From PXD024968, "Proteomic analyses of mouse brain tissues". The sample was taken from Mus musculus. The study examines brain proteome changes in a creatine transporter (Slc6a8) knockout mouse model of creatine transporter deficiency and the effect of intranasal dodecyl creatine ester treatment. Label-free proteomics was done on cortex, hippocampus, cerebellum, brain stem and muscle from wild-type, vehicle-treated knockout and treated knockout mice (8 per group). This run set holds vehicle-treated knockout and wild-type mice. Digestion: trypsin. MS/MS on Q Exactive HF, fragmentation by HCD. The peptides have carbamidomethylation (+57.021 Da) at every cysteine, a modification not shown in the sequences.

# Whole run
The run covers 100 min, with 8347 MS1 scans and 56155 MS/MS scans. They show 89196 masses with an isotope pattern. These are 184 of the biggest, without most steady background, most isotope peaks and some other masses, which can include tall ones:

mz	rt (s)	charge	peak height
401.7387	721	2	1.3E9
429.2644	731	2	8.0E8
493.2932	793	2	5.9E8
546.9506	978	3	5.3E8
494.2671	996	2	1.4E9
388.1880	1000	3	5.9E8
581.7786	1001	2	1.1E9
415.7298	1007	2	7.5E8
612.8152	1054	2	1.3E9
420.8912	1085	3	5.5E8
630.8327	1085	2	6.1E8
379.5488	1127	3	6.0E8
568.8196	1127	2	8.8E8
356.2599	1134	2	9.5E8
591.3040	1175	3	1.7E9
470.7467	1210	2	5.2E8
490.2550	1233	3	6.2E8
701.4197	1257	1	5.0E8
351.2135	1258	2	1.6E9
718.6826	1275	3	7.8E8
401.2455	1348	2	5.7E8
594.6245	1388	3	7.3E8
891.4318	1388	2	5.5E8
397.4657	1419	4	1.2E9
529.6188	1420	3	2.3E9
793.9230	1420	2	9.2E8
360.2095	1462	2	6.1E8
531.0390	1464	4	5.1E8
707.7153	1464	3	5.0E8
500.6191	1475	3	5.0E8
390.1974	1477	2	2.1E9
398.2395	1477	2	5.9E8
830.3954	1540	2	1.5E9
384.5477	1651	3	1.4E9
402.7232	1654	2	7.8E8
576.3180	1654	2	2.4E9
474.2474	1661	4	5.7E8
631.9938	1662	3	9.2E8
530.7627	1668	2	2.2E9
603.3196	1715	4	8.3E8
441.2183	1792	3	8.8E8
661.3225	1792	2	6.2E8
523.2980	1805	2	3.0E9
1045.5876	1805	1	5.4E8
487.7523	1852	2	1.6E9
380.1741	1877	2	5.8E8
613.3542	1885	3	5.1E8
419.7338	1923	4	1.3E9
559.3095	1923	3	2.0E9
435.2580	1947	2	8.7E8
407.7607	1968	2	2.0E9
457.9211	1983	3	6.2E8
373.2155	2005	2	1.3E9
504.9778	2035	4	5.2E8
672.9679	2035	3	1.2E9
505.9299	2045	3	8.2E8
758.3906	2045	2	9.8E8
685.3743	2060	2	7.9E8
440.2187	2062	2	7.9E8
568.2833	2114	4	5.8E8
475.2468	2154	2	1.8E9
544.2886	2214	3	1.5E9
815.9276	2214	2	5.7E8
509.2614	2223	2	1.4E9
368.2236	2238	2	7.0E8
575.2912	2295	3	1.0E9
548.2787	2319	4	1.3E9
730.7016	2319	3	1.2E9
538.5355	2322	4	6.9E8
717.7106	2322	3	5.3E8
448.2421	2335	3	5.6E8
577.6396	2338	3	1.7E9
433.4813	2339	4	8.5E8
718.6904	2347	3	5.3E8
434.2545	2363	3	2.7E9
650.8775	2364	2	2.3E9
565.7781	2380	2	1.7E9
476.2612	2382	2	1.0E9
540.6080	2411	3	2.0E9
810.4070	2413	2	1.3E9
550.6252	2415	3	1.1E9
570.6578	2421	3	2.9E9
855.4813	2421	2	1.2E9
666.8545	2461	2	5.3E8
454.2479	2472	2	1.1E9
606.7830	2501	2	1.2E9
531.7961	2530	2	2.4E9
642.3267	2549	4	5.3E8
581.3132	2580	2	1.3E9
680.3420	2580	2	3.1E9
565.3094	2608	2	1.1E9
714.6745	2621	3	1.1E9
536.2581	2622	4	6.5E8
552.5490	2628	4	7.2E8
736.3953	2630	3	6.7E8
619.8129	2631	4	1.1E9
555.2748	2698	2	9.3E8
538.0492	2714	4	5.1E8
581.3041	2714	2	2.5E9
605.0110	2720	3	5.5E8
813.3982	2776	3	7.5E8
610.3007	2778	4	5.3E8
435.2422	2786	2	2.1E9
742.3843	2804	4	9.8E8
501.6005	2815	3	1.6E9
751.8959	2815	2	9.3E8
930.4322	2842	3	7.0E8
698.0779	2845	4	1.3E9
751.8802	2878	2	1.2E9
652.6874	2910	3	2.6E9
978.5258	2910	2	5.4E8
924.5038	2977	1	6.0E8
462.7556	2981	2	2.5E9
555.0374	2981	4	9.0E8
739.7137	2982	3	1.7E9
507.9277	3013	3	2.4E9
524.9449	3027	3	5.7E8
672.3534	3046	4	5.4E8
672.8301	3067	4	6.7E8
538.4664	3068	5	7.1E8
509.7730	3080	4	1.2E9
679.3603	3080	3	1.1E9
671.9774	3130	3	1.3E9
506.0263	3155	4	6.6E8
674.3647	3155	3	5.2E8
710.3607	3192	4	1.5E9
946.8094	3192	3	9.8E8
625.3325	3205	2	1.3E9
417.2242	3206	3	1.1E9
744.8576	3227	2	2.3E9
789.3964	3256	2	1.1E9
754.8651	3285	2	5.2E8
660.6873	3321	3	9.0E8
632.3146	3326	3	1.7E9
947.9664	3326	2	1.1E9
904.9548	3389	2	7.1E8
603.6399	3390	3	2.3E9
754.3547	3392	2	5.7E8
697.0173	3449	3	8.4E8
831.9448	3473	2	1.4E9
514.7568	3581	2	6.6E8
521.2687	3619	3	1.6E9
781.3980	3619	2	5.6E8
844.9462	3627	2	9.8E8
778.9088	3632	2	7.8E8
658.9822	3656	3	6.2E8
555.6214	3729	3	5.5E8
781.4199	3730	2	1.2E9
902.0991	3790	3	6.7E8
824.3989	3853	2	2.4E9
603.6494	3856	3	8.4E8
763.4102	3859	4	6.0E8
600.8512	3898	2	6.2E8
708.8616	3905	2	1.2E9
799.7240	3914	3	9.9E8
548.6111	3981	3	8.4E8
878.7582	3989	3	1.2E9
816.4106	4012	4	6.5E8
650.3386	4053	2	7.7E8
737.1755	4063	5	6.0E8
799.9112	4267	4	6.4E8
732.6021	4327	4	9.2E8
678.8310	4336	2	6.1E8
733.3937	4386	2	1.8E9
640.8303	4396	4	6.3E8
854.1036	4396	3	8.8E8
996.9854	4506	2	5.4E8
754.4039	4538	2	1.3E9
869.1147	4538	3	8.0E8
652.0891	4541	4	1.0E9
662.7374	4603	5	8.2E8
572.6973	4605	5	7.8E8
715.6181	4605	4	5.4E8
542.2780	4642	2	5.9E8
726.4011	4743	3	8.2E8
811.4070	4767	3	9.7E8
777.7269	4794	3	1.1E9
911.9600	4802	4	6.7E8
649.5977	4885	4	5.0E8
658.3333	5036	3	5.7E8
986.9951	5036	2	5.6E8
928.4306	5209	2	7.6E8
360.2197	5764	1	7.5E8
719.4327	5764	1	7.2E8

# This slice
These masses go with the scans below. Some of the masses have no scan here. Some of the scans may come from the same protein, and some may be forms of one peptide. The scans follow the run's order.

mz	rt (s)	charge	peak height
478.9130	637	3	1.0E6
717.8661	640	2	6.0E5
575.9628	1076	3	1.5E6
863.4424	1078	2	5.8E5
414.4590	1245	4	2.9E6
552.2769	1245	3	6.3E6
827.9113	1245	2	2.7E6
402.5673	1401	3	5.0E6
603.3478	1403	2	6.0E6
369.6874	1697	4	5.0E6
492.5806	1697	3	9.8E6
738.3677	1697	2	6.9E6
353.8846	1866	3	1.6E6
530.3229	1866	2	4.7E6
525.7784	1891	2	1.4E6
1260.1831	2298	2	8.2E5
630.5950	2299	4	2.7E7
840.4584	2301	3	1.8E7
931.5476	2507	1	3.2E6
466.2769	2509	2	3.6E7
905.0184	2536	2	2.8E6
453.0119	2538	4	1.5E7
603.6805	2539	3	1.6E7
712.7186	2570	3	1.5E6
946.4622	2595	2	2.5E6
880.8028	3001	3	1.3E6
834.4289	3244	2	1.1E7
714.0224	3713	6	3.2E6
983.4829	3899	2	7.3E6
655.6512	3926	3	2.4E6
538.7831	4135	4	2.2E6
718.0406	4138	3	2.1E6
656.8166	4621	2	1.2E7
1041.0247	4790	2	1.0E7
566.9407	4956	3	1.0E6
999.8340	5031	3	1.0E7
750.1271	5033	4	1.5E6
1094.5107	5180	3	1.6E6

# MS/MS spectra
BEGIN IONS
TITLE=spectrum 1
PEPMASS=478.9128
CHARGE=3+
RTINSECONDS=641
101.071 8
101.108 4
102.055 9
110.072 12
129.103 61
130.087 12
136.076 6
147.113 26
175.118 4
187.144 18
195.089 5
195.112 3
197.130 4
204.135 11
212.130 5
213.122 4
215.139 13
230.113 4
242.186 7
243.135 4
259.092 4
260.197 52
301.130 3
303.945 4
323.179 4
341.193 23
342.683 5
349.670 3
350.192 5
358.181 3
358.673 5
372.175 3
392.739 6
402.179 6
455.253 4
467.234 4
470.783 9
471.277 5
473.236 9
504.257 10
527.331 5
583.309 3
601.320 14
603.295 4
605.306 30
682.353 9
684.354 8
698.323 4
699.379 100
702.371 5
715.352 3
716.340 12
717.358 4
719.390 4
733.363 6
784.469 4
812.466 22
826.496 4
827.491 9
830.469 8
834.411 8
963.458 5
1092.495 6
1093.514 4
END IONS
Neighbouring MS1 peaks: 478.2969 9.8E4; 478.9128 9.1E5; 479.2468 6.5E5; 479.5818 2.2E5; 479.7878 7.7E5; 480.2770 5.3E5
Peptide call: KTLEETQTYHGK
Estimated confidence: secure
Source protein: Myomesin-1 (Myom1, Q62234)
Fragment assignments: 101.07 -> Q immonium, 101.11 -> a1, 102.06 -> E immonium, 110.07 -> H immonium, 129.10 -> y1-H2O, 130.09 -> y1-NH3, 136.08 -> Y immonium, 147.11 -> y1, 204.14 -> y2, 213.12 -> b2-NH3, 341.19 -> y3, 342.68 -> b6-H2O²⁺, 358.18 -> y6-H2O²⁺, 358.67 -> y6-NH3²⁺, 372.18 -> int LEE, 402.18 -> int TYH, 455.25 -> b4-NH3, 473.24 -> p-NH3³⁺, 504.26 -> y4, 583.31 -> b5-H2O, 601.32 -> b5, 603.30 -> y10²⁺, 605.31 -> y5, 684.35 -> b6-H2O, 702.37 -> b6, 715.35 -> y6-H2O, 716.34 -> y6-NH3, 733.36 -> y6, 834.41 -> y7, 963.46 -> y8, 1092.50 -> y9

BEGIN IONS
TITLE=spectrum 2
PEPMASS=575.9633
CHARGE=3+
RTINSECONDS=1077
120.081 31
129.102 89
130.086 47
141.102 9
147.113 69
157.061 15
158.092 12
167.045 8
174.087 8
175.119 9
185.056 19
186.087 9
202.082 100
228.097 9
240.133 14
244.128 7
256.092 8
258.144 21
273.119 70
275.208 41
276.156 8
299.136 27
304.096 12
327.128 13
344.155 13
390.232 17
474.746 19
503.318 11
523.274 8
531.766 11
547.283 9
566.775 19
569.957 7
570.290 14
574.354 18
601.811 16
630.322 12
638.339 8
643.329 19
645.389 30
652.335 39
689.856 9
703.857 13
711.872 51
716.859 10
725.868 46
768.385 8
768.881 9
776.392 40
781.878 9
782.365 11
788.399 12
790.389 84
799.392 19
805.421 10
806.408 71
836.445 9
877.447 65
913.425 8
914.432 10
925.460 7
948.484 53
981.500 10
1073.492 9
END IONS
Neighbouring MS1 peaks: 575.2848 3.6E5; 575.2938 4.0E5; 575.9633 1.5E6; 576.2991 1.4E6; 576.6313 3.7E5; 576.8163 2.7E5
Peptide call: RTTSTLQREETFEK
Estimated confidence: probable
Source protein: Myomesin-1 (Myom1, Q62234)
Fragment assignments: 120.08 -> F immonium, 129.10 -> y1-H2O, 130.09 -> y1-NH3, 147.11 -> y1, 258.14 -> y2-H2O, 276.16 -> y2, 547.28 -> b5, 569.96 -> p-H2O³⁺, 570.29 -> p-NH3³⁺, 601.81 -> b10²⁺, 652.34 -> b11²⁺, 716.86 -> b12-H2O²⁺, 725.87 -> b12²⁺, 776.39 -> y13-H2O²⁺, 781.88 -> b13-NH3²⁺, 782.37 -> y6, 790.39 -> b13²⁺

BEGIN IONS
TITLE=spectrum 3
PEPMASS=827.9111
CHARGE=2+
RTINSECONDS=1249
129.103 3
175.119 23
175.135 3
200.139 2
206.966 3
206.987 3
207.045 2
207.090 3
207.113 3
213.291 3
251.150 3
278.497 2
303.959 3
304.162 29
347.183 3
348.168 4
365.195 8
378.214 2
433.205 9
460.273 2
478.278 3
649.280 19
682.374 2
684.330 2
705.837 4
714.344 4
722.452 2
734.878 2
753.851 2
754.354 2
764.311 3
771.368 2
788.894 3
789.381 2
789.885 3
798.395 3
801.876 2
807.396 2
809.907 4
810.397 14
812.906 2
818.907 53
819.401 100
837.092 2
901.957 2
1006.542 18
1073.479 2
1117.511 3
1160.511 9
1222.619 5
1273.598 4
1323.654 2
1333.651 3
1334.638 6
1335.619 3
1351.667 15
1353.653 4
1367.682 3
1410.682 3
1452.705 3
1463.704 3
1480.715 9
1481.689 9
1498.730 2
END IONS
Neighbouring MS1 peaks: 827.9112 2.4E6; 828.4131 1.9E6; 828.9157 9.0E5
Peptide call: QVHISGIRDSEEER
Estimated confidence: secure
Source protein: Myomesin-1 (Myom1, Q62234)
Fragment assignments: 175.12 -> y1, 200.14 -> a2, 251.15 -> int HI, 304.16 -> y2, 347.18 -> b3-H2O, 348.17 -> b3-NH3, 365.20 -> b3, 433.21 -> y3, 460.27 -> b4-H2O, 478.28 -> b4, 649.28 -> y5, 705.84 -> y12-NH3²⁺, 714.34 -> y12²⁺, 764.31 -> y6, 818.91 -> p-H2O²⁺, 819.40 -> p-NH3²⁺, 1006.54 -> b9, 1073.48 -> y9-NH3, 1160.51 -> y10-NH3, 1222.62 -> b11, 1273.60 -> y11-NH3, 1333.65 -> b12-H2O, 1334.64 -> b12-NH3, 1351.67 -> b12, 1452.71 -> a13, 1480.72 -> b13

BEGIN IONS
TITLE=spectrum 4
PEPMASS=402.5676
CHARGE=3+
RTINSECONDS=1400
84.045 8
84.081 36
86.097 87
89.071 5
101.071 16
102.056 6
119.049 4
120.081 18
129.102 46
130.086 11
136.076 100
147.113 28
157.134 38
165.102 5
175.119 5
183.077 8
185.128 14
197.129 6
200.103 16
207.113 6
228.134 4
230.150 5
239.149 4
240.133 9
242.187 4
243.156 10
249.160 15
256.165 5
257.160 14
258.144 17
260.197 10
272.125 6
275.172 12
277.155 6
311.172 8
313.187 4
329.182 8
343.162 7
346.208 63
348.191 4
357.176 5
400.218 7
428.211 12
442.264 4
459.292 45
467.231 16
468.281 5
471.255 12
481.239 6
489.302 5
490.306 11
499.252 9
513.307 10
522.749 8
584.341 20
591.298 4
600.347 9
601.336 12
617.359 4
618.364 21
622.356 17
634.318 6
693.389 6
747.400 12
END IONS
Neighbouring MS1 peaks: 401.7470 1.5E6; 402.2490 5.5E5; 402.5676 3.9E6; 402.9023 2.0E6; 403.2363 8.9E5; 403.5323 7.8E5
Peptide call: IKEAAAYIAQK
Estimated confidence: secure
Source protein: Myomesin-1 (Myom1, Q62234)
Fragment assignments: 84.05 -> E-H2O immonium, 84.08 -> K-NH3 immonium, 86.10 -> L/I immonium, 101.07 -> Q immonium, 102.06 -> E immonium, 129.10 -> y1-H2O, 130.09 -> y1-NH3, 136.08 -> Y immonium, 147.11 -> y1, 200.10 -> int AQ, 230.15 -> y4²⁺, 242.19 -> b2, 249.16 -> int YI-CO, 257.16 -> y2-H2O, 258.14 -> y2-NH3, 272.13 -> int EAA, 275.17 -> y2, 277.16 -> int YI, 329.18 -> y3-NH3, 343.16 -> int EAAA, 346.21 -> y3, 348.19 -> int AYI, 400.22 -> int KEAA, 442.26 -> b4, 459.29 -> y4, 513.31 -> b5, 584.34 -> b6, 622.36 -> y5, 693.39 -> y6, 747.40 -> b7
Probably co-isolated: ALQASALK [z=2] - 185.13 -> b2, 260.20 -> y2, 313.19 -> b3, 471.26 -> b5, 489.30 -> y5, 617.36 -> y6

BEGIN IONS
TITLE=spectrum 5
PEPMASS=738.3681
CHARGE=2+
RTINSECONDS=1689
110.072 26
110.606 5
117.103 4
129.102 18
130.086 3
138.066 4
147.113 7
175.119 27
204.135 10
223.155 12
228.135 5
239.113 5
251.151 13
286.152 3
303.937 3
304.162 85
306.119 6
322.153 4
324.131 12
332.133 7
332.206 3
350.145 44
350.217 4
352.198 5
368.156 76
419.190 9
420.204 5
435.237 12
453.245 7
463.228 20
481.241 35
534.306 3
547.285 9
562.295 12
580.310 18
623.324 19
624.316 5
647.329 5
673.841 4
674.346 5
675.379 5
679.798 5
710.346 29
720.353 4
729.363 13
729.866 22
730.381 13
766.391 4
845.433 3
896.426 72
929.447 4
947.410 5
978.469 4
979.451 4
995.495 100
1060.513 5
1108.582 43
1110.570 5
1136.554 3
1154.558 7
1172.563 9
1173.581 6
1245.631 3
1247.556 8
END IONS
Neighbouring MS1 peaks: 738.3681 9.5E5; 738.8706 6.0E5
Peptide call: ETHIVWYKDER
Estimated confidence: secure
Source protein: Myomesin-1 (Myom1, Q62234)
Fragment assignments: 110.07 -> H immonium, 175.12 -> y1, 223.16 -> int HI-CO, 239.11 -> int TH, 251.15 -> int HI, 286.15 -> y2-H2O, 304.16 -> y2, 350.15 -> b3-H2O, 350.22 -> int HIV, 352.20 -> int THI, 368.16 -> b3, 419.19 -> y3, 453.25 -> a4, 463.23 -> b4-H2O, 481.24 -> b4, 547.29 -> y4, 562.30 -> b5-H2O, 580.31 -> b5, 623.32 -> y9²⁺, 673.84 -> y10²⁺, 674.35 -> y10²⁺ isotope, 710.35 -> y5, 729.36 -> p-H2O²⁺, 729.87 -> p-H2O²⁺ isotope, 766.39 -> b6, 896.43 -> y6, 929.45 -> b7, 978.47 -> y7-NH3, 995.50 -> y7, 1108.58 -> y8, 1154.56 -> b9-H2O, 1172.56 -> b9, 1245.63 -> y9

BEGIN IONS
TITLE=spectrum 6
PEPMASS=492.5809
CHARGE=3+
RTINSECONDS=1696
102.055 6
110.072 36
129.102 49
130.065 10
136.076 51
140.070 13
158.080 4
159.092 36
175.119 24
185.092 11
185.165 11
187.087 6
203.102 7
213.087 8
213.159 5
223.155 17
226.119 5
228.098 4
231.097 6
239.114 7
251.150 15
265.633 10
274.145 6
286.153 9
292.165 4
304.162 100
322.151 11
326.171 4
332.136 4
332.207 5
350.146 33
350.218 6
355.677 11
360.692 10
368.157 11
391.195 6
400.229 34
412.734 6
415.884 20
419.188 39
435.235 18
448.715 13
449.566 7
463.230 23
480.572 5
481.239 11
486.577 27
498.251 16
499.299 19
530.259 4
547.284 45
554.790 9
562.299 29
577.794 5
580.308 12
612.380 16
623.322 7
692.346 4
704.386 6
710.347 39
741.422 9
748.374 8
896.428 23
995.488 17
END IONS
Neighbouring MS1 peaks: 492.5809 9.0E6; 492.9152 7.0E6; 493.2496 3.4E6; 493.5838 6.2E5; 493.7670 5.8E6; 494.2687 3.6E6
Same neutral mass as scan 5, at another charge and at about the same time. The peaks in common include scan 5's y1, y2, y3, y4, y5, y6, y7 and y9²⁺.
Peptide call: ETHIVWYKDER
Estimated confidence: secure
Source protein: Myomesin-1 (Myom1, Q62234)
Fragment assignments: 102.06 -> a1, 110.07 -> H immonium, 136.08 -> Y immonium, 159.09 -> W immonium, 175.12 -> y1, 185.17 -> int IV-CO, 203.10 -> a2, 213.09 -> b2-H2O, 213.16 -> int IV, 223.16 -> int HI-CO, 231.10 -> b2, 239.11 -> int TH, 251.15 -> int HI, 265.63 -> y4-NH3²⁺, 274.15 -> y4²⁺, 286.15 -> y2-H2O, 292.17 -> int YK, 304.16 -> y2, 350.15 -> b3-H2O, 350.22 -> int HIV, 355.68 -> y5²⁺, 368.16 -> b3, 415.88 -> y9³⁺, 419.19 -> y3, 448.72 -> y6²⁺, 449.57 -> y10³⁺, 463.23 -> b4-H2O, 481.24 -> b4, 486.58 -> p-H2O³⁺, 498.25 -> y7²⁺, 530.26 -> y4-NH3, 547.28 -> y4, 554.79 -> y8²⁺, 562.30 -> b5-H2O, 580.31 -> b5, 623.32 -> y9²⁺, 710.35 -> y5, 748.37 -> b6-H2O, 896.43 -> y6, 995.49 -> y7

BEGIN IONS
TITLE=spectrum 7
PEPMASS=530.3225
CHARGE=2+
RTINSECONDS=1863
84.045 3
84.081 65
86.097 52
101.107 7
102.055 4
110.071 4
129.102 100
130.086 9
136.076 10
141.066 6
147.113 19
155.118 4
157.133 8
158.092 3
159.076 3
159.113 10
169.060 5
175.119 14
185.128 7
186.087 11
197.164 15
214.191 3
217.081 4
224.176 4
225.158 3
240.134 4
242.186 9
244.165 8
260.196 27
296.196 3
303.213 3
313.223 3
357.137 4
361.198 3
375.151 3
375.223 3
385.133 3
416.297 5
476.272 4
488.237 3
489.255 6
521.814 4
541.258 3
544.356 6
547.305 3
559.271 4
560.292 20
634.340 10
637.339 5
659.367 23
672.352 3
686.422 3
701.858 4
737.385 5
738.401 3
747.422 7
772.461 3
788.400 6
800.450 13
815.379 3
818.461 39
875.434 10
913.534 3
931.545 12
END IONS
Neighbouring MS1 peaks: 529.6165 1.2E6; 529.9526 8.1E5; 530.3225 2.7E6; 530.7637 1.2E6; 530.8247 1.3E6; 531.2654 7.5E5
Peptide call: KIALSATDLK
Estimated confidence: secure
Source protein: Myomesin-1 (Myom1, Q62234)
Fragment assignments: 84.08 -> K-NH3 immonium, 86.10 -> L/I immonium, 101.11 -> a1, 129.10 -> y1-H2O, 130.09 -> y1-NH3, 147.11 -> y1, 214.19 -> a2, 224.18 -> b2-H2O, 225.16 -> b2-NH3, 242.19 -> b2, 260.20 -> y2, 296.20 -> b3-NH3, 313.22 -> b3, 375.15 -> int SATD, 375.22 -> y3, 476.27 -> y4, 521.81 -> p-NH3²⁺, 547.31 -> y5, 634.34 -> y6, 747.42 -> y7, 800.45 -> b8, 818.46 -> y8, 913.53 -> b9, 931.55 -> y9
Probably co-isolated: IAEKDEEIDQLKR [z=3] - 175.12 -> y1, 185.13 -> b2, 303.21 -> y2, 416.30 -> y3, 544.36 -> y4, 772.46 -> y6, 815.38 -> b7

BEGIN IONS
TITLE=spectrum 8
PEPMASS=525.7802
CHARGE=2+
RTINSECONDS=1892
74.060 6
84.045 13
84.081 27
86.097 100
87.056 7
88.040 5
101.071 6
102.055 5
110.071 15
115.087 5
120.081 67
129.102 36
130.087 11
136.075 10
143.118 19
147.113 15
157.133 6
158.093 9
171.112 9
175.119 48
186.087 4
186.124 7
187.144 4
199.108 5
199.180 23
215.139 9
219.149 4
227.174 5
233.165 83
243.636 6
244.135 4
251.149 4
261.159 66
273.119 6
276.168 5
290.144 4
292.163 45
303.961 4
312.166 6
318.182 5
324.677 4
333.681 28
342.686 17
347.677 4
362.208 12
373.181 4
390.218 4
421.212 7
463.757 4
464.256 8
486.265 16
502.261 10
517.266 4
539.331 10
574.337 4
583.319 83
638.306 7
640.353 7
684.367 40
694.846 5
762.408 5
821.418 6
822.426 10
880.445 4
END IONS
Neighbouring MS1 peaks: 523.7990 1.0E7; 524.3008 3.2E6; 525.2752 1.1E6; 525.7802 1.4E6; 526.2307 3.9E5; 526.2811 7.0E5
Peptide call: none found

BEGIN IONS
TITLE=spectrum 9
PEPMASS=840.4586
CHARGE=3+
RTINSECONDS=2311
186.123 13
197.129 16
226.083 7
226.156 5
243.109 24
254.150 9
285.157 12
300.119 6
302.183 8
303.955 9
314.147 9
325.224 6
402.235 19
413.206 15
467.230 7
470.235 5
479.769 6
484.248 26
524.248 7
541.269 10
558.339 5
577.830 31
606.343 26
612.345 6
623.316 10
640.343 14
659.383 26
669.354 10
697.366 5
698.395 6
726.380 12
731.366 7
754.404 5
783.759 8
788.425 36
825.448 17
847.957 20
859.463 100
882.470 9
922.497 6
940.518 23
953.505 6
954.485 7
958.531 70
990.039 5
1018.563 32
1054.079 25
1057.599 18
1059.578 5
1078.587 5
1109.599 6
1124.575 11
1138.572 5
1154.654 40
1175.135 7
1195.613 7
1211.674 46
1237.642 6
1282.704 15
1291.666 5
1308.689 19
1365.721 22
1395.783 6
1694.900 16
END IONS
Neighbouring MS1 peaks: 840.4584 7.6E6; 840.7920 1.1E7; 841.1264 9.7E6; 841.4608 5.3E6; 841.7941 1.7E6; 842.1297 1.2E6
Peptide call: AVNQAGVGKPSDLAGPVVAETRPGTK
Estimated confidence: secure
Source protein: Myomesin-1 (Myom1, Q62234)
Fragment assignments: 186.12 -> int GK, 197.13 -> int PV, 226.16 -> int KP, 243.11 -> int NQ, 254.15 -> int GPV, 285.16 -> b3, 300.12 -> int PSD, 314.15 -> int NQA, 402.24 -> y4, 413.21 -> b4, 467.23 -> b5-NH3, 479.77 -> y9²⁺, 484.25 -> b5, 524.25 -> b6-NH3, 541.27 -> b6, 558.34 -> y5, 577.83 -> y11²⁺, 606.34 -> y12²⁺, 612.35 -> a7, 623.32 -> b7-NH3, 640.34 -> b7, 659.38 -> y6, 697.37 -> b8, 698.40 -> y14²⁺, 783.76 -> y24³⁺, 788.43 -> y7, 825.45 -> b9, 847.96 -> y17²⁺, 859.46 -> y8, 922.50 -> b10, 940.52 -> y19²⁺, 958.53 -> y9, 990.04 -> y20²⁺, 1018.56 -> y21²⁺, 1054.08 -> y22²⁺, 1057.60 -> y10, 1059.58 -> b22²⁺, 1109.60 -> y23-NH3²⁺, 1124.58 -> b12, 1154.65 -> y11, 1175.14 -> y24²⁺, 1211.67 -> y12, 1237.64 -> b13, 1282.70 -> y13, 1291.67 -> b14-NH3, 1308.69 -> b14, 1365.72 -> b15, 1395.78 -> y14, 1694.90 -> y17

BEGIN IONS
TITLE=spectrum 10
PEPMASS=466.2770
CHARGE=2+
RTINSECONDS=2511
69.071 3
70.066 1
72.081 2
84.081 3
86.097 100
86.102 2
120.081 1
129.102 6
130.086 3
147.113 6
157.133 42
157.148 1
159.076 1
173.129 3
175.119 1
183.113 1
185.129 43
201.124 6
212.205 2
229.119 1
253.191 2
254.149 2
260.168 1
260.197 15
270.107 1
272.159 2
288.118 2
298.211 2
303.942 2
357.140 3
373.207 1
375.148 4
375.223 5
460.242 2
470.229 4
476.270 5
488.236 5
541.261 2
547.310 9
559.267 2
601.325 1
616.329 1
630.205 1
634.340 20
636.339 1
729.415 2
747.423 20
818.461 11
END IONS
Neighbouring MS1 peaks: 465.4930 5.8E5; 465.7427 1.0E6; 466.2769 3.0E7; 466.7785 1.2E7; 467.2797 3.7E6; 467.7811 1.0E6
Compared with scan 7, the neutral mass is about 128.09 Da lighter. The peaks in common include scan 7's y1, y2, y3, y4, y5, y6, y7 and y8. Shifted by that mass: scan 7's b3 to 185.13 (b2 here).
Peptide call: IALSATDLK
Estimated confidence: secure
Source protein: Myomesin-1 (Myom1, Q62234)
Fragment assignments: 84.08 -> K-NH3 immonium, 86.10 -> L/I immonium, 129.10 -> y1-H2O, 130.09 -> y1-NH3, 147.11 -> y1, 157.13 -> a2, 159.08 -> int SA, 173.13 -> int LS-CO, 183.11 -> int LS-H2O, 185.13 -> b2, 201.12 -> int LS, 229.12 -> int DL, 254.15 -> int ALS-H2O, 260.20 -> y2, 270.11 -> int ATD-H2O, 272.16 -> int ALS, 288.12 -> int ATD, 298.21 -> b3, 373.21 -> int LSAT, 375.15 -> int SATD, 375.22 -> y3, 476.27 -> y4, 547.31 -> y5, 616.33 -> y6-H2O, 634.34 -> y6, 729.42 -> y7-H2O, 747.42 -> y7, 818.46 -> y8

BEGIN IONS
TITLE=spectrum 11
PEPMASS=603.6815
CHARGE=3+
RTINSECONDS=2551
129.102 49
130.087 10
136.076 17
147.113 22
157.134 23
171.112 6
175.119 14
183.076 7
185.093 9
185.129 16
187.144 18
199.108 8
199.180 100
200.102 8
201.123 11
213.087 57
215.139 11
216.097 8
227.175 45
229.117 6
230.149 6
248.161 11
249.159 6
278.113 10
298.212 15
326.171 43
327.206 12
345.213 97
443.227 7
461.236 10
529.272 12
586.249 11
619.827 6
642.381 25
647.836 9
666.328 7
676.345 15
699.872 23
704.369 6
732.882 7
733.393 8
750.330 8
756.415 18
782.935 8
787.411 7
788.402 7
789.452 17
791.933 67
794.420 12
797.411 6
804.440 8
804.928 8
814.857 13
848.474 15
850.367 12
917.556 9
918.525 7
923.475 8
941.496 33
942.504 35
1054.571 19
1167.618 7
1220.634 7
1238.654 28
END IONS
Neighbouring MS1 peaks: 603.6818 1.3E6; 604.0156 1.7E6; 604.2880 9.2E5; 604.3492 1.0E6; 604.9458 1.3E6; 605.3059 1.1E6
Peptide call: LLALSQEHKFPTVPTK
Estimated confidence: secure
Source protein: Myomesin-1 (Myom1, Q62234)
Fragment assignments: 129.10 -> y1-H2O, 130.09 -> y1-NH3, 147.11 -> y1, 157.13 -> int LA-CO, 171.11 -> int PT-CO, 185.13 -> int LA, 199.11 -> int PT, 199.18 -> a2, 201.12 -> int LS, 216.10 -> int SQ, 227.18 -> b2, 230.15 -> y2-H2O, 248.16 -> y2, 298.21 -> b3, 327.21 -> y3-H2O, 345.21 -> y3, 642.38 -> y6, 699.87 -> y12²⁺, 756.42 -> y13²⁺, 782.94 -> y14-H2O²⁺, 789.45 -> y7, 791.93 -> y14²⁺, 848.47 -> y15²⁺

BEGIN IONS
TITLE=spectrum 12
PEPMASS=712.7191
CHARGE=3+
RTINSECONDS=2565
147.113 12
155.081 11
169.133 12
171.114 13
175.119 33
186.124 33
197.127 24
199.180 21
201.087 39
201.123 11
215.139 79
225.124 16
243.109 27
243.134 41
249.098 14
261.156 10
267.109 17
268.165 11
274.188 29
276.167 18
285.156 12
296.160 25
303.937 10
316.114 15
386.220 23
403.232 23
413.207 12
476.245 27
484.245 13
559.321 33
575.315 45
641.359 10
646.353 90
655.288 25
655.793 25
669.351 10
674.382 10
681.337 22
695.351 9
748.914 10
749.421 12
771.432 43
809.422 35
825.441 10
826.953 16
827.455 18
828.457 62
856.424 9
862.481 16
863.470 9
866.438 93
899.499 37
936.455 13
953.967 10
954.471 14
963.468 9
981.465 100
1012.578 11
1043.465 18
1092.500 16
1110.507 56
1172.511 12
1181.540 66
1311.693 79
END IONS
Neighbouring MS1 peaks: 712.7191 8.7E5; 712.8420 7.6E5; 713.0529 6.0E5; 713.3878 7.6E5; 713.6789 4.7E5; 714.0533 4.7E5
Relative to scan 9, this peptide measures about 383.22 Da lighter. Recurring here: that scan's b3, b4, b5 and b9. Shifted by that mass: that scan's y5 to 175.12 (y1 here), y6 to 276.17 (y2 here), y8 to 476.25 (y4 here), y9 to 575.32 (y5 here), y10 to 674.38 (y6 here).
Peptide call: AVNQAGVGKPSDLAGPVVAETR
Estimated confidence: secure
Source protein: Myomesin-1 (Myom1, Q62234)
Fragment assignments: 171.11 -> b2, 175.12 -> y1, 276.17 -> y2, 285.16 -> b3, 386.22 -> y7²⁺, 413.21 -> b4, 476.25 -> y4, 484.25 -> b5, 575.32 -> y5, 674.38 -> y6, 748.91 -> y15²⁺, 749.42 -> y15²⁺ isotope, 771.43 -> y7, 825.44 -> b9, 826.95 -> y17²⁺, 827.46 -> y17²⁺ isotope, 828.46 -> y8, 862.48 -> y18²⁺, 899.50 -> y9, 1012.58 -> y10, 1311.69 -> y13

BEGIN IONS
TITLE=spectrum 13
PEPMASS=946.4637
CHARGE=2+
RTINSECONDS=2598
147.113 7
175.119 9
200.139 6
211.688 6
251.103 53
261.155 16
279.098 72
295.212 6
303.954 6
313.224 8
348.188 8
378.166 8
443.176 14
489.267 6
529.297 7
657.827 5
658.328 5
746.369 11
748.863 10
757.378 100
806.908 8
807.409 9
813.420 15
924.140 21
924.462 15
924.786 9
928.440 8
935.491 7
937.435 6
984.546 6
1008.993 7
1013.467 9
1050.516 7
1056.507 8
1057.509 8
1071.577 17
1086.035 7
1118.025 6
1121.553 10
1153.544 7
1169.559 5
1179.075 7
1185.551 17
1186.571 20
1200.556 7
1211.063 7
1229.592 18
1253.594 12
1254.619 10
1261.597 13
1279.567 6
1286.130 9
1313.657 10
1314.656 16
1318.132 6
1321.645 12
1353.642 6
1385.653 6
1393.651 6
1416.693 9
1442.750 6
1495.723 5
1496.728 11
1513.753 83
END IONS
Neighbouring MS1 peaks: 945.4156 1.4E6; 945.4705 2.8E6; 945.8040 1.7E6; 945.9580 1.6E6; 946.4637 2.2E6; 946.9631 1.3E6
Peptide call: DYVPTEDSPRLEVENK at M+1
Estimated confidence: secure
Source protein: Myomesin-1 (Myom1, Q62234)
Fragment assignments: 147.11 -> y1, 251.10 -> a2, 261.16 -> y2, 279.10 -> b2, 378.17 -> b3, 443.18 -> int PTED, 489.27 -> y4, 658.33 -> y11²⁺, 748.86 -> y13-NH3²⁺, 757.38 -> y13²⁺, 806.91 -> y14²⁺, 807.41 -> y14²⁺ isotope, 937.44 -> p-NH3²⁺, 984.55 -> y8, 1071.58 -> y9, 1416.69 -> y12, 1495.72 -> y13-H2O, 1496.73 -> y13-NH3, 1513.75 -> y13

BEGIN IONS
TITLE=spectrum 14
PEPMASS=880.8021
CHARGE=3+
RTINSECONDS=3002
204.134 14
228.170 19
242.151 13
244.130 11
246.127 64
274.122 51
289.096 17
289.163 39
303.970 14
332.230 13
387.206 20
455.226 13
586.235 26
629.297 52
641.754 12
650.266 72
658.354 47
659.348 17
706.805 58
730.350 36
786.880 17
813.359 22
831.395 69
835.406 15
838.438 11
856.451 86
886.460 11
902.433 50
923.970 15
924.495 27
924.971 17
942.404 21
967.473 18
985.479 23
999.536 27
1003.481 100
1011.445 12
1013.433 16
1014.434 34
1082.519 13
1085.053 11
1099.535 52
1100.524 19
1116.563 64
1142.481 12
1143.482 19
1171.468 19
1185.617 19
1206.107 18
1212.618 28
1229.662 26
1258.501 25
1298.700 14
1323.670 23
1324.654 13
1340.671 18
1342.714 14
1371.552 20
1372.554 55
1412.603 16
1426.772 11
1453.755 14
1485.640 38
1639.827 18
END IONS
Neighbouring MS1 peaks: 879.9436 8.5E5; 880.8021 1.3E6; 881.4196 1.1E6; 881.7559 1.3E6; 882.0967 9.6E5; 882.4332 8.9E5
Peptide call: VKSGVTGEQIWLQINEPTPNDKGK at M+2
Estimated confidence: secure
Source protein: Myomesin-1 (Myom1, Q62234)
Fragment assignments: 204.13 -> y2, 228.17 -> b2, 244.13 -> int SGV, 332.23 -> y3, 455.23 -> int PNDK, 658.35 -> y6, 838.44 -> y8-H2O, 856.45 -> y8, 886.46 -> b9, 967.47 -> y9-H2O, 985.48 -> y9, 999.54 -> b10, 1082.52 -> y10-NH3, 1099.54 -> y10, 1185.62 -> b11, 1206.11 -> y22²⁺, 1212.62 -> y11, 1298.70 -> b12, 1323.67 -> y12-NH3, 1340.67 -> y12, 1426.77 -> b13, 1453.76 -> y13, 1639.83 -> y14

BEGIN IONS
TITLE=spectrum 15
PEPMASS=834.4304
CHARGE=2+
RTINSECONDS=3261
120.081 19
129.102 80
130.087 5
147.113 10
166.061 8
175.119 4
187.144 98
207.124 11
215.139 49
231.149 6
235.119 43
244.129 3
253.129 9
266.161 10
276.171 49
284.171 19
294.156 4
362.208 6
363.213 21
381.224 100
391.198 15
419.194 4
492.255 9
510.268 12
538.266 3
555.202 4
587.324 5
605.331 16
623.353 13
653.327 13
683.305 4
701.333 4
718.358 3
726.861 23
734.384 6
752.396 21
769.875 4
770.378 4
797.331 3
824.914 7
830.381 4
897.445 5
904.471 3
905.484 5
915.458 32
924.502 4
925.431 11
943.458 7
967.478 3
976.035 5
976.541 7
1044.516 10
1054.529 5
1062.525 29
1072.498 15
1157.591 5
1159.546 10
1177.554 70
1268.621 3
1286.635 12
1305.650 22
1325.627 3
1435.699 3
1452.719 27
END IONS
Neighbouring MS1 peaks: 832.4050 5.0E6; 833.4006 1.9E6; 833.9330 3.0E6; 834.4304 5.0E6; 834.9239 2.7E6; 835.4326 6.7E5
Peptide call: unidentified
Seems to contain ions of: TIFKDFYELEPHK [z=2] - 147.11 -> y1, 215.14 -> b2, 284.17 -> y2, 362.21 -> b3, 381.22 -> y3, 510.27 -> y4, 605.33 -> b5, 623.35 -> y5, 752.40 -> b6, 915.46 -> b7, 1062.53 -> y8, 1157.59 -> b9, 1177.55 -> y9, 1286.64 -> b10, 1305.65 -> y10, 1452.72 -> y11

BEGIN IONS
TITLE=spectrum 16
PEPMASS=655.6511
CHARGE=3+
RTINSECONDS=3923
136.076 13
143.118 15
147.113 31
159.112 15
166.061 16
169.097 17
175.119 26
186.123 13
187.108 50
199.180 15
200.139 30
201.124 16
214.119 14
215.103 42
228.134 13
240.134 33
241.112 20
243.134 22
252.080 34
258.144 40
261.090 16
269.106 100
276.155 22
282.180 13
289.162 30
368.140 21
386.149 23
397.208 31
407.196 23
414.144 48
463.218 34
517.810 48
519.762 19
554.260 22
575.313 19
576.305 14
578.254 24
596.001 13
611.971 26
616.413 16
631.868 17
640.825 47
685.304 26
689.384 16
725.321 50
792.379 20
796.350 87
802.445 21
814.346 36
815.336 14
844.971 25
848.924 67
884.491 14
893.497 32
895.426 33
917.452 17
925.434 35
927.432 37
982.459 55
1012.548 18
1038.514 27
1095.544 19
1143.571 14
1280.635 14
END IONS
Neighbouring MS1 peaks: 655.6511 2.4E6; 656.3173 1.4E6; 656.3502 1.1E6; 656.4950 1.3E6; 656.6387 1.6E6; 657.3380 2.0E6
Peptide call: MHIDRNTGIIEMFMEK
Estimated confidence: secure
Source protein: Myomesin-1 (Myom1, Q62234)
Fragment assignments: 147.11 -> y1, 241.11 -> a2, 243.13 -> int IE, 258.14 -> y2-H2O, 261.09 -> int EM, 269.11 -> b2, 276.16 -> y2, 407.20 -> y3, 463.22 -> b8²⁺, 519.76 -> b9²⁺, 554.26 -> y4, 576.31 -> b10²⁺, 611.97 -> y15³⁺, 640.83 -> b11²⁺, 685.30 -> y5, 792.38 -> y13²⁺, 814.35 -> y6, 848.92 -> y14²⁺, 917.45 -> y15²⁺, 925.43 -> b8, 927.43 -> y7, 1038.51 -> b9, 1280.64 -> b11

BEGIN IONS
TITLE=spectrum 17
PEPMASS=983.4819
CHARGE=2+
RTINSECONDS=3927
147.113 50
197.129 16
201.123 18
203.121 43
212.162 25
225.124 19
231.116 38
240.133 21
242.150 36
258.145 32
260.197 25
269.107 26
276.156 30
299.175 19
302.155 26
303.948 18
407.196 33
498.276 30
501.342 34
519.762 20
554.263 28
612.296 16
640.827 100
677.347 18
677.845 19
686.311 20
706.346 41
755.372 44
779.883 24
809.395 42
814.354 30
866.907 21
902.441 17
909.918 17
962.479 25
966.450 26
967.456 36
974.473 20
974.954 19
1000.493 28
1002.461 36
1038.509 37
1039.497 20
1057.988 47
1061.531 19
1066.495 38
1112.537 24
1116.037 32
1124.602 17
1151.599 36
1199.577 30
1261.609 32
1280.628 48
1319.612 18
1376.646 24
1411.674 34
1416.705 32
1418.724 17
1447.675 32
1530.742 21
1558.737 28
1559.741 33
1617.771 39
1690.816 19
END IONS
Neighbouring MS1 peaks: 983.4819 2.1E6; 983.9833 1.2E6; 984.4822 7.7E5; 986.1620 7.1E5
Peptide call: MHIDRNTGIIEMFMEK at M+1
Estimated confidence: probable
Source protein: Myomesin-1 (Myom1, Q62234)
Fragment assignments: 147.11 -> y1, 258.15 -> y2-H2O, 269.11 -> b2, 276.16 -> y2, 407.20 -> y3, 519.76 -> b9²⁺, 554.26 -> y4, 640.83 -> b11²⁺, 706.35 -> b12²⁺, 779.88 -> b13²⁺, 814.35 -> y6, 909.92 -> b15²⁺, 974.47 -> p-NH3²⁺, 1038.51 -> b9, 1151.60 -> b10, 1280.63 -> b11, 1411.67 -> b12, 1558.74 -> b13, 1559.74 -> b13 isotope

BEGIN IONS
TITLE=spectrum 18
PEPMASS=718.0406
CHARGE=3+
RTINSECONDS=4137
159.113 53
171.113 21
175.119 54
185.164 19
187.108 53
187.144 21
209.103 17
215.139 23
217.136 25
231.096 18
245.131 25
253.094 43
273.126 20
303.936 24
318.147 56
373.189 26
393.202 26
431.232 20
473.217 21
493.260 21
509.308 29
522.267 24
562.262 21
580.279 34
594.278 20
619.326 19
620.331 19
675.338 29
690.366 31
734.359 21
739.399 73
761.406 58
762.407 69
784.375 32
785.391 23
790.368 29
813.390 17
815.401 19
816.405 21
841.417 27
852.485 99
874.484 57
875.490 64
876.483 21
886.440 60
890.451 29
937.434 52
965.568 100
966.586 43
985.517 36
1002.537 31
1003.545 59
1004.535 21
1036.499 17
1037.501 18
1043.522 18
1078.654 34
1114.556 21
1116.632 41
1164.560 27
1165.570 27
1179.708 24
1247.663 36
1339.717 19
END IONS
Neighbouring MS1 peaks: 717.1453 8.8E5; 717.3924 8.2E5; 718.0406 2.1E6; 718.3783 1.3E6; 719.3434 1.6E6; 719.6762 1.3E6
Peptide call: HDFKDGICTLLITEFSKK
Estimated confidence: probable
Source protein: Myomesin-1 (Myom1, Q62234)
Fragment assignments: 253.09 -> b2, 509.31 -> y4, 594.28 -> b10²⁺, 739.40 -> y6, 785.39 -> a7, 813.39 -> b7, 852.49 -> y7, 965.57 -> y8, 1078.65 -> y9, 1179.71 -> y10, 1339.72 -> y11
Probably co-isolated: SVMLQIAATELEK [z=2] - 187.11 -> b2, 318.15 -> b3, 431.23 -> b4, 619.33 -> y5, 690.37 -> y6, 761.41 -> y7, 874.48 -> y8

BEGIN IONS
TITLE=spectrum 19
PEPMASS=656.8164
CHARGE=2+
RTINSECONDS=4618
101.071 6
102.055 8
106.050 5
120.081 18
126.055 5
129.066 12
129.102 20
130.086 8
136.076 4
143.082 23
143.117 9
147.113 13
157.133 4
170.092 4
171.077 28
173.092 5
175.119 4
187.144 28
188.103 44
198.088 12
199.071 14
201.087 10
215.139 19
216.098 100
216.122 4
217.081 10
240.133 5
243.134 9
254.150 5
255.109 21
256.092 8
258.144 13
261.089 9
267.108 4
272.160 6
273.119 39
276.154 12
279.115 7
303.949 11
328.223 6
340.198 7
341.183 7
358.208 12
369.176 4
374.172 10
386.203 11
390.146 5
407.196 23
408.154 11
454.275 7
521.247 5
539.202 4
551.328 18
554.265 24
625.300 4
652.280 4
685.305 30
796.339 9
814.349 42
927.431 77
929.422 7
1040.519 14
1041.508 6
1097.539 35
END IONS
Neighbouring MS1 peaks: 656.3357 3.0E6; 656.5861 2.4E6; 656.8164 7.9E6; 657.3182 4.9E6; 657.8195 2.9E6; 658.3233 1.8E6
Compared with scan 16, this peptide measures about 652.31 Da lighter. Shared peaks include scan 16's y1, y2, y3, y4, y5, y6 and y7. Shifted by that mass: that scan's b8 to 273.12 (b3 here), b9 to 386.20 (b4 here).
Peptide call: NTGIIEMFMEK
Estimated confidence: secure
Source protein: Myomesin-1 (Myom1, Q62234)
Fragment assignments: 102.06 -> E immonium, 120.08 -> F immonium, 129.10 -> y1-H2O, 130.09 -> y1-NH3, 147.11 -> y1, 188.10 -> a2, 198.09 -> b2-H2O, 199.07 -> b2-NH3, 215.14 -> int IE-CO, 216.10 -> b2, 243.13 -> int IE, 254.15 -> int TGI-H2O, 255.11 -> b3-H2O, 256.09 -> b3-NH3, 258.14 -> y2-H2O, 261.09 -> int EM, 272.16 -> int TGI, 273.12 -> b3, 276.15 -> y2, 279.12 -> int MF, 358.21 -> a4, 369.18 -> b4-NH3, 374.17 -> int IEM, 386.20 -> b4, 407.20 -> y3, 521.25 -> int IEMF, 539.20 -> int EMFM, 554.27 -> y4, 685.31 -> y5, 796.34 -> y6-H2O, 814.35 -> y6, 927.43 -> y7, 1040.52 -> y8, 1097.54 -> y9

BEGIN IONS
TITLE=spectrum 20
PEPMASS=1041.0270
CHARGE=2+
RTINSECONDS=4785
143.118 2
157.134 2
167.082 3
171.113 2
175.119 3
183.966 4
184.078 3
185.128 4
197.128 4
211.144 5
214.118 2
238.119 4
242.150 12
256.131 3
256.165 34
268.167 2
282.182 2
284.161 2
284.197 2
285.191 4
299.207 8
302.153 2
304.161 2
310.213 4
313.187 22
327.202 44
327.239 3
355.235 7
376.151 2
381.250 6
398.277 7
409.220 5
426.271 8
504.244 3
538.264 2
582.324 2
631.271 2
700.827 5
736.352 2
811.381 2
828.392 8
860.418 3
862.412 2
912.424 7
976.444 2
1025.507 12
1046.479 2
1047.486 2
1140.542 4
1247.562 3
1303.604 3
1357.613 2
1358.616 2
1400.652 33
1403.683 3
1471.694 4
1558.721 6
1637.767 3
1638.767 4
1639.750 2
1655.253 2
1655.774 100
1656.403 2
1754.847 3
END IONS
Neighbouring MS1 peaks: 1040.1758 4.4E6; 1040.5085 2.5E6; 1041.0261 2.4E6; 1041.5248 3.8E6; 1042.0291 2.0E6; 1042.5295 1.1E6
Peptide call: AAIAVPSAPYDITCLESFR
Estimated confidence: secure
Source protein: a variant or close relative of Myomesin-1 (Myom1, Q62234)
Fragment assignments: 143.12 -> int AV-CO, 157.13 -> int AI-CO, 171.11 -> int AV, 175.12 -> y1, 185.13 -> int AI, 197.13 -> int VP, 238.12 -> int PSA-H2O, 256.13 -> int PSA, 256.17 -> b3, 268.17 -> int AVP, 284.16 -> int VPS, 284.20 -> int IAV, 299.21 -> a4, 327.20 -> b4, 355.24 -> int AIAV, 376.15 -> int PYD, 381.25 -> int IAVP, 398.28 -> a5, 409.22 -> y3, 426.27 -> b5, 538.26 -> y4, 631.27 -> int PSAPYD, 700.83 -> y11²⁺, 736.35 -> y12²⁺, 811.38 -> y6, 828.39 -> y14²⁺, 912.42 -> y7, 1025.51 -> y8, 1140.54 -> y9, 1303.60 -> y10, 1400.65 -> y11, 1471.69 -> y12, 1558.72 -> y13, 1637.77 -> y14-H2O, 1638.77 -> y14-NH3, 1655.77 -> y14, 1754.85 -> y15

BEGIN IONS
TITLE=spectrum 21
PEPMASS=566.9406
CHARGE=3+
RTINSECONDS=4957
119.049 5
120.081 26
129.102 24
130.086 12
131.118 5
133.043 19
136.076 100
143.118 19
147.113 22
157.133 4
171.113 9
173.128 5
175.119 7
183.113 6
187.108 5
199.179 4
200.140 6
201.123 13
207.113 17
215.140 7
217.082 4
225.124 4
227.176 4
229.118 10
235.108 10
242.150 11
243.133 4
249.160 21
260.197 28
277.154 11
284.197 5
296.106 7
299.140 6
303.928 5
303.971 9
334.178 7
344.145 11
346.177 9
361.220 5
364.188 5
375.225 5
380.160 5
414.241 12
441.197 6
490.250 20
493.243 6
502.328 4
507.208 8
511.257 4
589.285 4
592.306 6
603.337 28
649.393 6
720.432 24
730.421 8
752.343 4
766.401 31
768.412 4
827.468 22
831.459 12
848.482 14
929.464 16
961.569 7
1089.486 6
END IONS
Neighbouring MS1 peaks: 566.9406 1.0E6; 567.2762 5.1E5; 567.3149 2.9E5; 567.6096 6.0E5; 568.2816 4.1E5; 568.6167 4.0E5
Peptide call: LYSFVCYYLDDLK
Estimated confidence: secure
Source protein: Myomesin-1 (Myom1, Q62234)
Fragment assignments: 120.08 -> F immonium, 129.10 -> y1-H2O, 130.09 -> y1-NH3, 133.04 -> C(cam) immonium, 136.08 -> Y immonium, 147.11 -> y1, 201.12 -> int LD-CO, 207.11 -> int SF-CO, 229.12 -> int LD, 235.11 -> int SF, 249.16 -> a2, 260.20 -> y2, 277.15 -> b2, 334.18 -> int SFV, 344.15 -> int LDD, 346.18 -> b3-H2O, 364.19 -> b3, 375.23 -> y3, 490.25 -> y4, 493.24 -> b4-H2O, 507.21 -> int YLDD, 511.26 -> b4, 603.34 -> y5, 752.34 -> b6-H2O, 766.40 -> y6, 929.46 -> y7, 1089.49 -> y8
Probably co-isolated: GLLQAFELLK [z=2] - 171.11 -> b2, 284.20 -> b3, 502.33 -> y4, 649.39 -> y5, 720.43 -> y6, 961.57 -> y8

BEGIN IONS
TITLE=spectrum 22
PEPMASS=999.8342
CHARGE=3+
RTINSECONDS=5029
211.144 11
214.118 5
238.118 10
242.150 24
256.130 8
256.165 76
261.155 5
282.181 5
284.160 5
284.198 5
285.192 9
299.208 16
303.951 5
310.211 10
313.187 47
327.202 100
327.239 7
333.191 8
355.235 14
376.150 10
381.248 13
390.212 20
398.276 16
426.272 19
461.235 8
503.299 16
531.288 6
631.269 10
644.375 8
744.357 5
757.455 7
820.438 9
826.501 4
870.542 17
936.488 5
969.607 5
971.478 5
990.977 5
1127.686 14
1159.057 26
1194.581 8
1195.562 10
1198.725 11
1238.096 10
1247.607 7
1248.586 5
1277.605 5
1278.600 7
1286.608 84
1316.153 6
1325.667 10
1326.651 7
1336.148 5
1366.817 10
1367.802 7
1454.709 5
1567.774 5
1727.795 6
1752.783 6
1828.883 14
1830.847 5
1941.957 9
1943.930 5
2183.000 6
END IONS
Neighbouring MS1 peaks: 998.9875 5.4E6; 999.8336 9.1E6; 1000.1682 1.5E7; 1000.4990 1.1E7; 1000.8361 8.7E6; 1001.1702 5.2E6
Relative to scan 20, this peptide measures about 916.44 Da heavier. Shared peaks include scan 20's b3, b4 and b5. Moved by the same mass: that scan's y3 to 1325.67 (y11 here), y4 to 1454.71 (y12 here), y6 to 1727.80 (y14 here), y7 to 1828.88 (y15 here), y8 to 1941.96 (y16 here).
Peptide call: AAIAVPSAPYDITCLESFRDSMVLGWK
Estimated confidence: secure
Source protein: a variant or close relative of Myomesin-1 (Myom1, Q62234)
Fragment assignments: 238.12 -> int PSA-H2O, 256.13 -> int PSA, 256.17 -> b3, 284.16 -> int VPS, 284.20 -> int IAV, 299.21 -> a4, 327.20 -> b4, 333.19 -> y2, 355.24 -> int AIAV, 376.15 -> int PYD, 381.25 -> int IAVP, 390.21 -> y3, 398.28 -> a5, 426.27 -> b5, 503.30 -> y4, 631.27 -> int PSAPYD, 820.44 -> y7, 971.48 -> y16²⁺, 1159.06 -> y19²⁺, 1194.58 -> y20²⁺, 1238.10 -> y21²⁺, 1277.61 -> y22-H2O²⁺, 1286.61 -> y22²⁺, 1325.67 -> y11, 1336.15 -> y23²⁺, 1454.71 -> y12, 1567.77 -> y13, 1727.80 -> y14, 1828.88 -> y15, 1941.96 -> y16

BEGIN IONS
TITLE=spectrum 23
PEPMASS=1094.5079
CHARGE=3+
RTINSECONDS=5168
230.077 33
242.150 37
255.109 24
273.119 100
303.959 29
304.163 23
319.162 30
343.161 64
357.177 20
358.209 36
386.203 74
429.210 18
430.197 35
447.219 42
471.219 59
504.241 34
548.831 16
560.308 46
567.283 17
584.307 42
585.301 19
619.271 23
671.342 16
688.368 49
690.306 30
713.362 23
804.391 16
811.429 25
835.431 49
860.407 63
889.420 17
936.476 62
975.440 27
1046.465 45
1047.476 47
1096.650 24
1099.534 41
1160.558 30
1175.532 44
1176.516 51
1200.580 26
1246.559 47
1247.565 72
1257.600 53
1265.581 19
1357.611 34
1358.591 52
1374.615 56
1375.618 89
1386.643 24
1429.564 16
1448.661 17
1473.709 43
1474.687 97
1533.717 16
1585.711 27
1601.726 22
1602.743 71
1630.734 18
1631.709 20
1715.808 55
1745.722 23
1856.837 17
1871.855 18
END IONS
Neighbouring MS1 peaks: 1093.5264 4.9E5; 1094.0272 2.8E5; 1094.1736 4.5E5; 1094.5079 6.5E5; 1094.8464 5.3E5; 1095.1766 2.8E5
Peptide call: NTGIIEMFMEKLQDEDEGTYTFQIQDGK at M+1
Estimated confidence: probable
Source protein: Myomesin-1 (Myom1, Q62234)
Fragment assignments: 255.11 -> b3-H2O, 273.12 -> b3, 319.16 -> y3, 357.18 -> int LQD, 358.21 -> a4, 386.20 -> b4, 429.21 -> y4-H2O, 430.20 -> y4-NH3, 447.22 -> y4, 560.31 -> y5, 671.34 -> y6-NH3, 688.37 -> y6, 835.43 -> y7, 889.42 -> b8-NH3, 936.48 -> y8, 1099.53 -> y9, 1200.58 -> y10, 1257.60 -> y11, 1386.64 -> y12, 1630.73 -> y14, 1745.72 -> y15

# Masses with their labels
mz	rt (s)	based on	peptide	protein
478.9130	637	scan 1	KTLEETQTYHGK	Myom1
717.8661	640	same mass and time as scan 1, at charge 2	KTLEETQTYHGK	Myom1
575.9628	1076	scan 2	RTTSTLQREETFEK	Myom1
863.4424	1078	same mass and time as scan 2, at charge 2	RTTSTLQREETFEK	Myom1
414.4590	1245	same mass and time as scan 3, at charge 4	QVHISGIRDSEEER	Myom1
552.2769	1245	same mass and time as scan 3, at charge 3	QVHISGIRDSEEER	Myom1
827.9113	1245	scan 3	QVHISGIRDSEEER	Myom1
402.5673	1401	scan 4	IKEAAAYIAQK	Myom1
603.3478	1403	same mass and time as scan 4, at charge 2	IKEAAAYIAQK	Myom1
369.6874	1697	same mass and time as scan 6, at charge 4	ETHIVWYKDER	Myom1
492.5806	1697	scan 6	ETHIVWYKDER	Myom1
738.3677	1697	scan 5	ETHIVWYKDER	Myom1
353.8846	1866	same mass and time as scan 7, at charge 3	KIALSATDLK	Myom1
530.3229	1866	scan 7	KIALSATDLK	Myom1
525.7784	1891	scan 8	unknown	-
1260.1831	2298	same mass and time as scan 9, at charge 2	AVNQAGVGKPSDLAGPVVAETRPGTK	Myom1
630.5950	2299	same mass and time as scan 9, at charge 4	AVNQAGVGKPSDLAGPVVAETRPGTK	Myom1
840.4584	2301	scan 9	AVNQAGVGKPSDLAGPVVAETRPGTK	Myom1
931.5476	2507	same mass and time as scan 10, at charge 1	IALSATDLK	Myom1
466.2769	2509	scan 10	IALSATDLK	Myom1
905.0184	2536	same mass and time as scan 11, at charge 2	LLALSQEHKFPTVPTK	Myom1
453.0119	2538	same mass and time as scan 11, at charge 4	LLALSQEHKFPTVPTK	Myom1
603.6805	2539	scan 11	LLALSQEHKFPTVPTK	Myom1
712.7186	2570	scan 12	AVNQAGVGKPSDLAGPVVAETR	Myom1
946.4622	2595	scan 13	DYVPTEDSPRLEVENK at M+1	Myom1
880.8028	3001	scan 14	VKSGVTGEQIWLQINEPTPNDKGK at M+2	Myom1
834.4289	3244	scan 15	unknown	-
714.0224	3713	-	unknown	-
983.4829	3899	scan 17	MHIDRNTGIIEMFMEK at M+1	Myom1
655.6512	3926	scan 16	MHIDRNTGIIEMFMEK	Myom1
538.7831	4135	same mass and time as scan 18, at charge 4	HDFKDGICTLLITEFSKK	Myom1
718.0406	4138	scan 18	HDFKDGICTLLITEFSKK	Myom1
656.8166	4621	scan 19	NTGIIEMFMEK	Myom1
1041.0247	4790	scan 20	AAIAVPSAPYDITCLESFR	a variant or close relative of Myom1
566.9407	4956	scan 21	LYSFVCYYLDDLK	Myom1
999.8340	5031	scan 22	AAIAVPSAPYDITCLESFRDSMVLGWK	a variant or close relative of Myom1
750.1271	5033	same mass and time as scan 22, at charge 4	AAIAVPSAPYDITCLESFRDSMVLGWK	a variant or close relative of Myom1
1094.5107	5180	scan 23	NTGIIEMFMEKLQDEDEGTYTFQIQDGK at M+1	Myom1

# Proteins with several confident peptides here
- Scans 1, 2, 3, 4, 5, 6, 7, 9, 10, 11, 12, 13, 14, 16, 17, 18, 19, 20, 21, 22 and 23: 19 peptides of Myomesin-1 (Myom1, Q62234) or of its close relatives.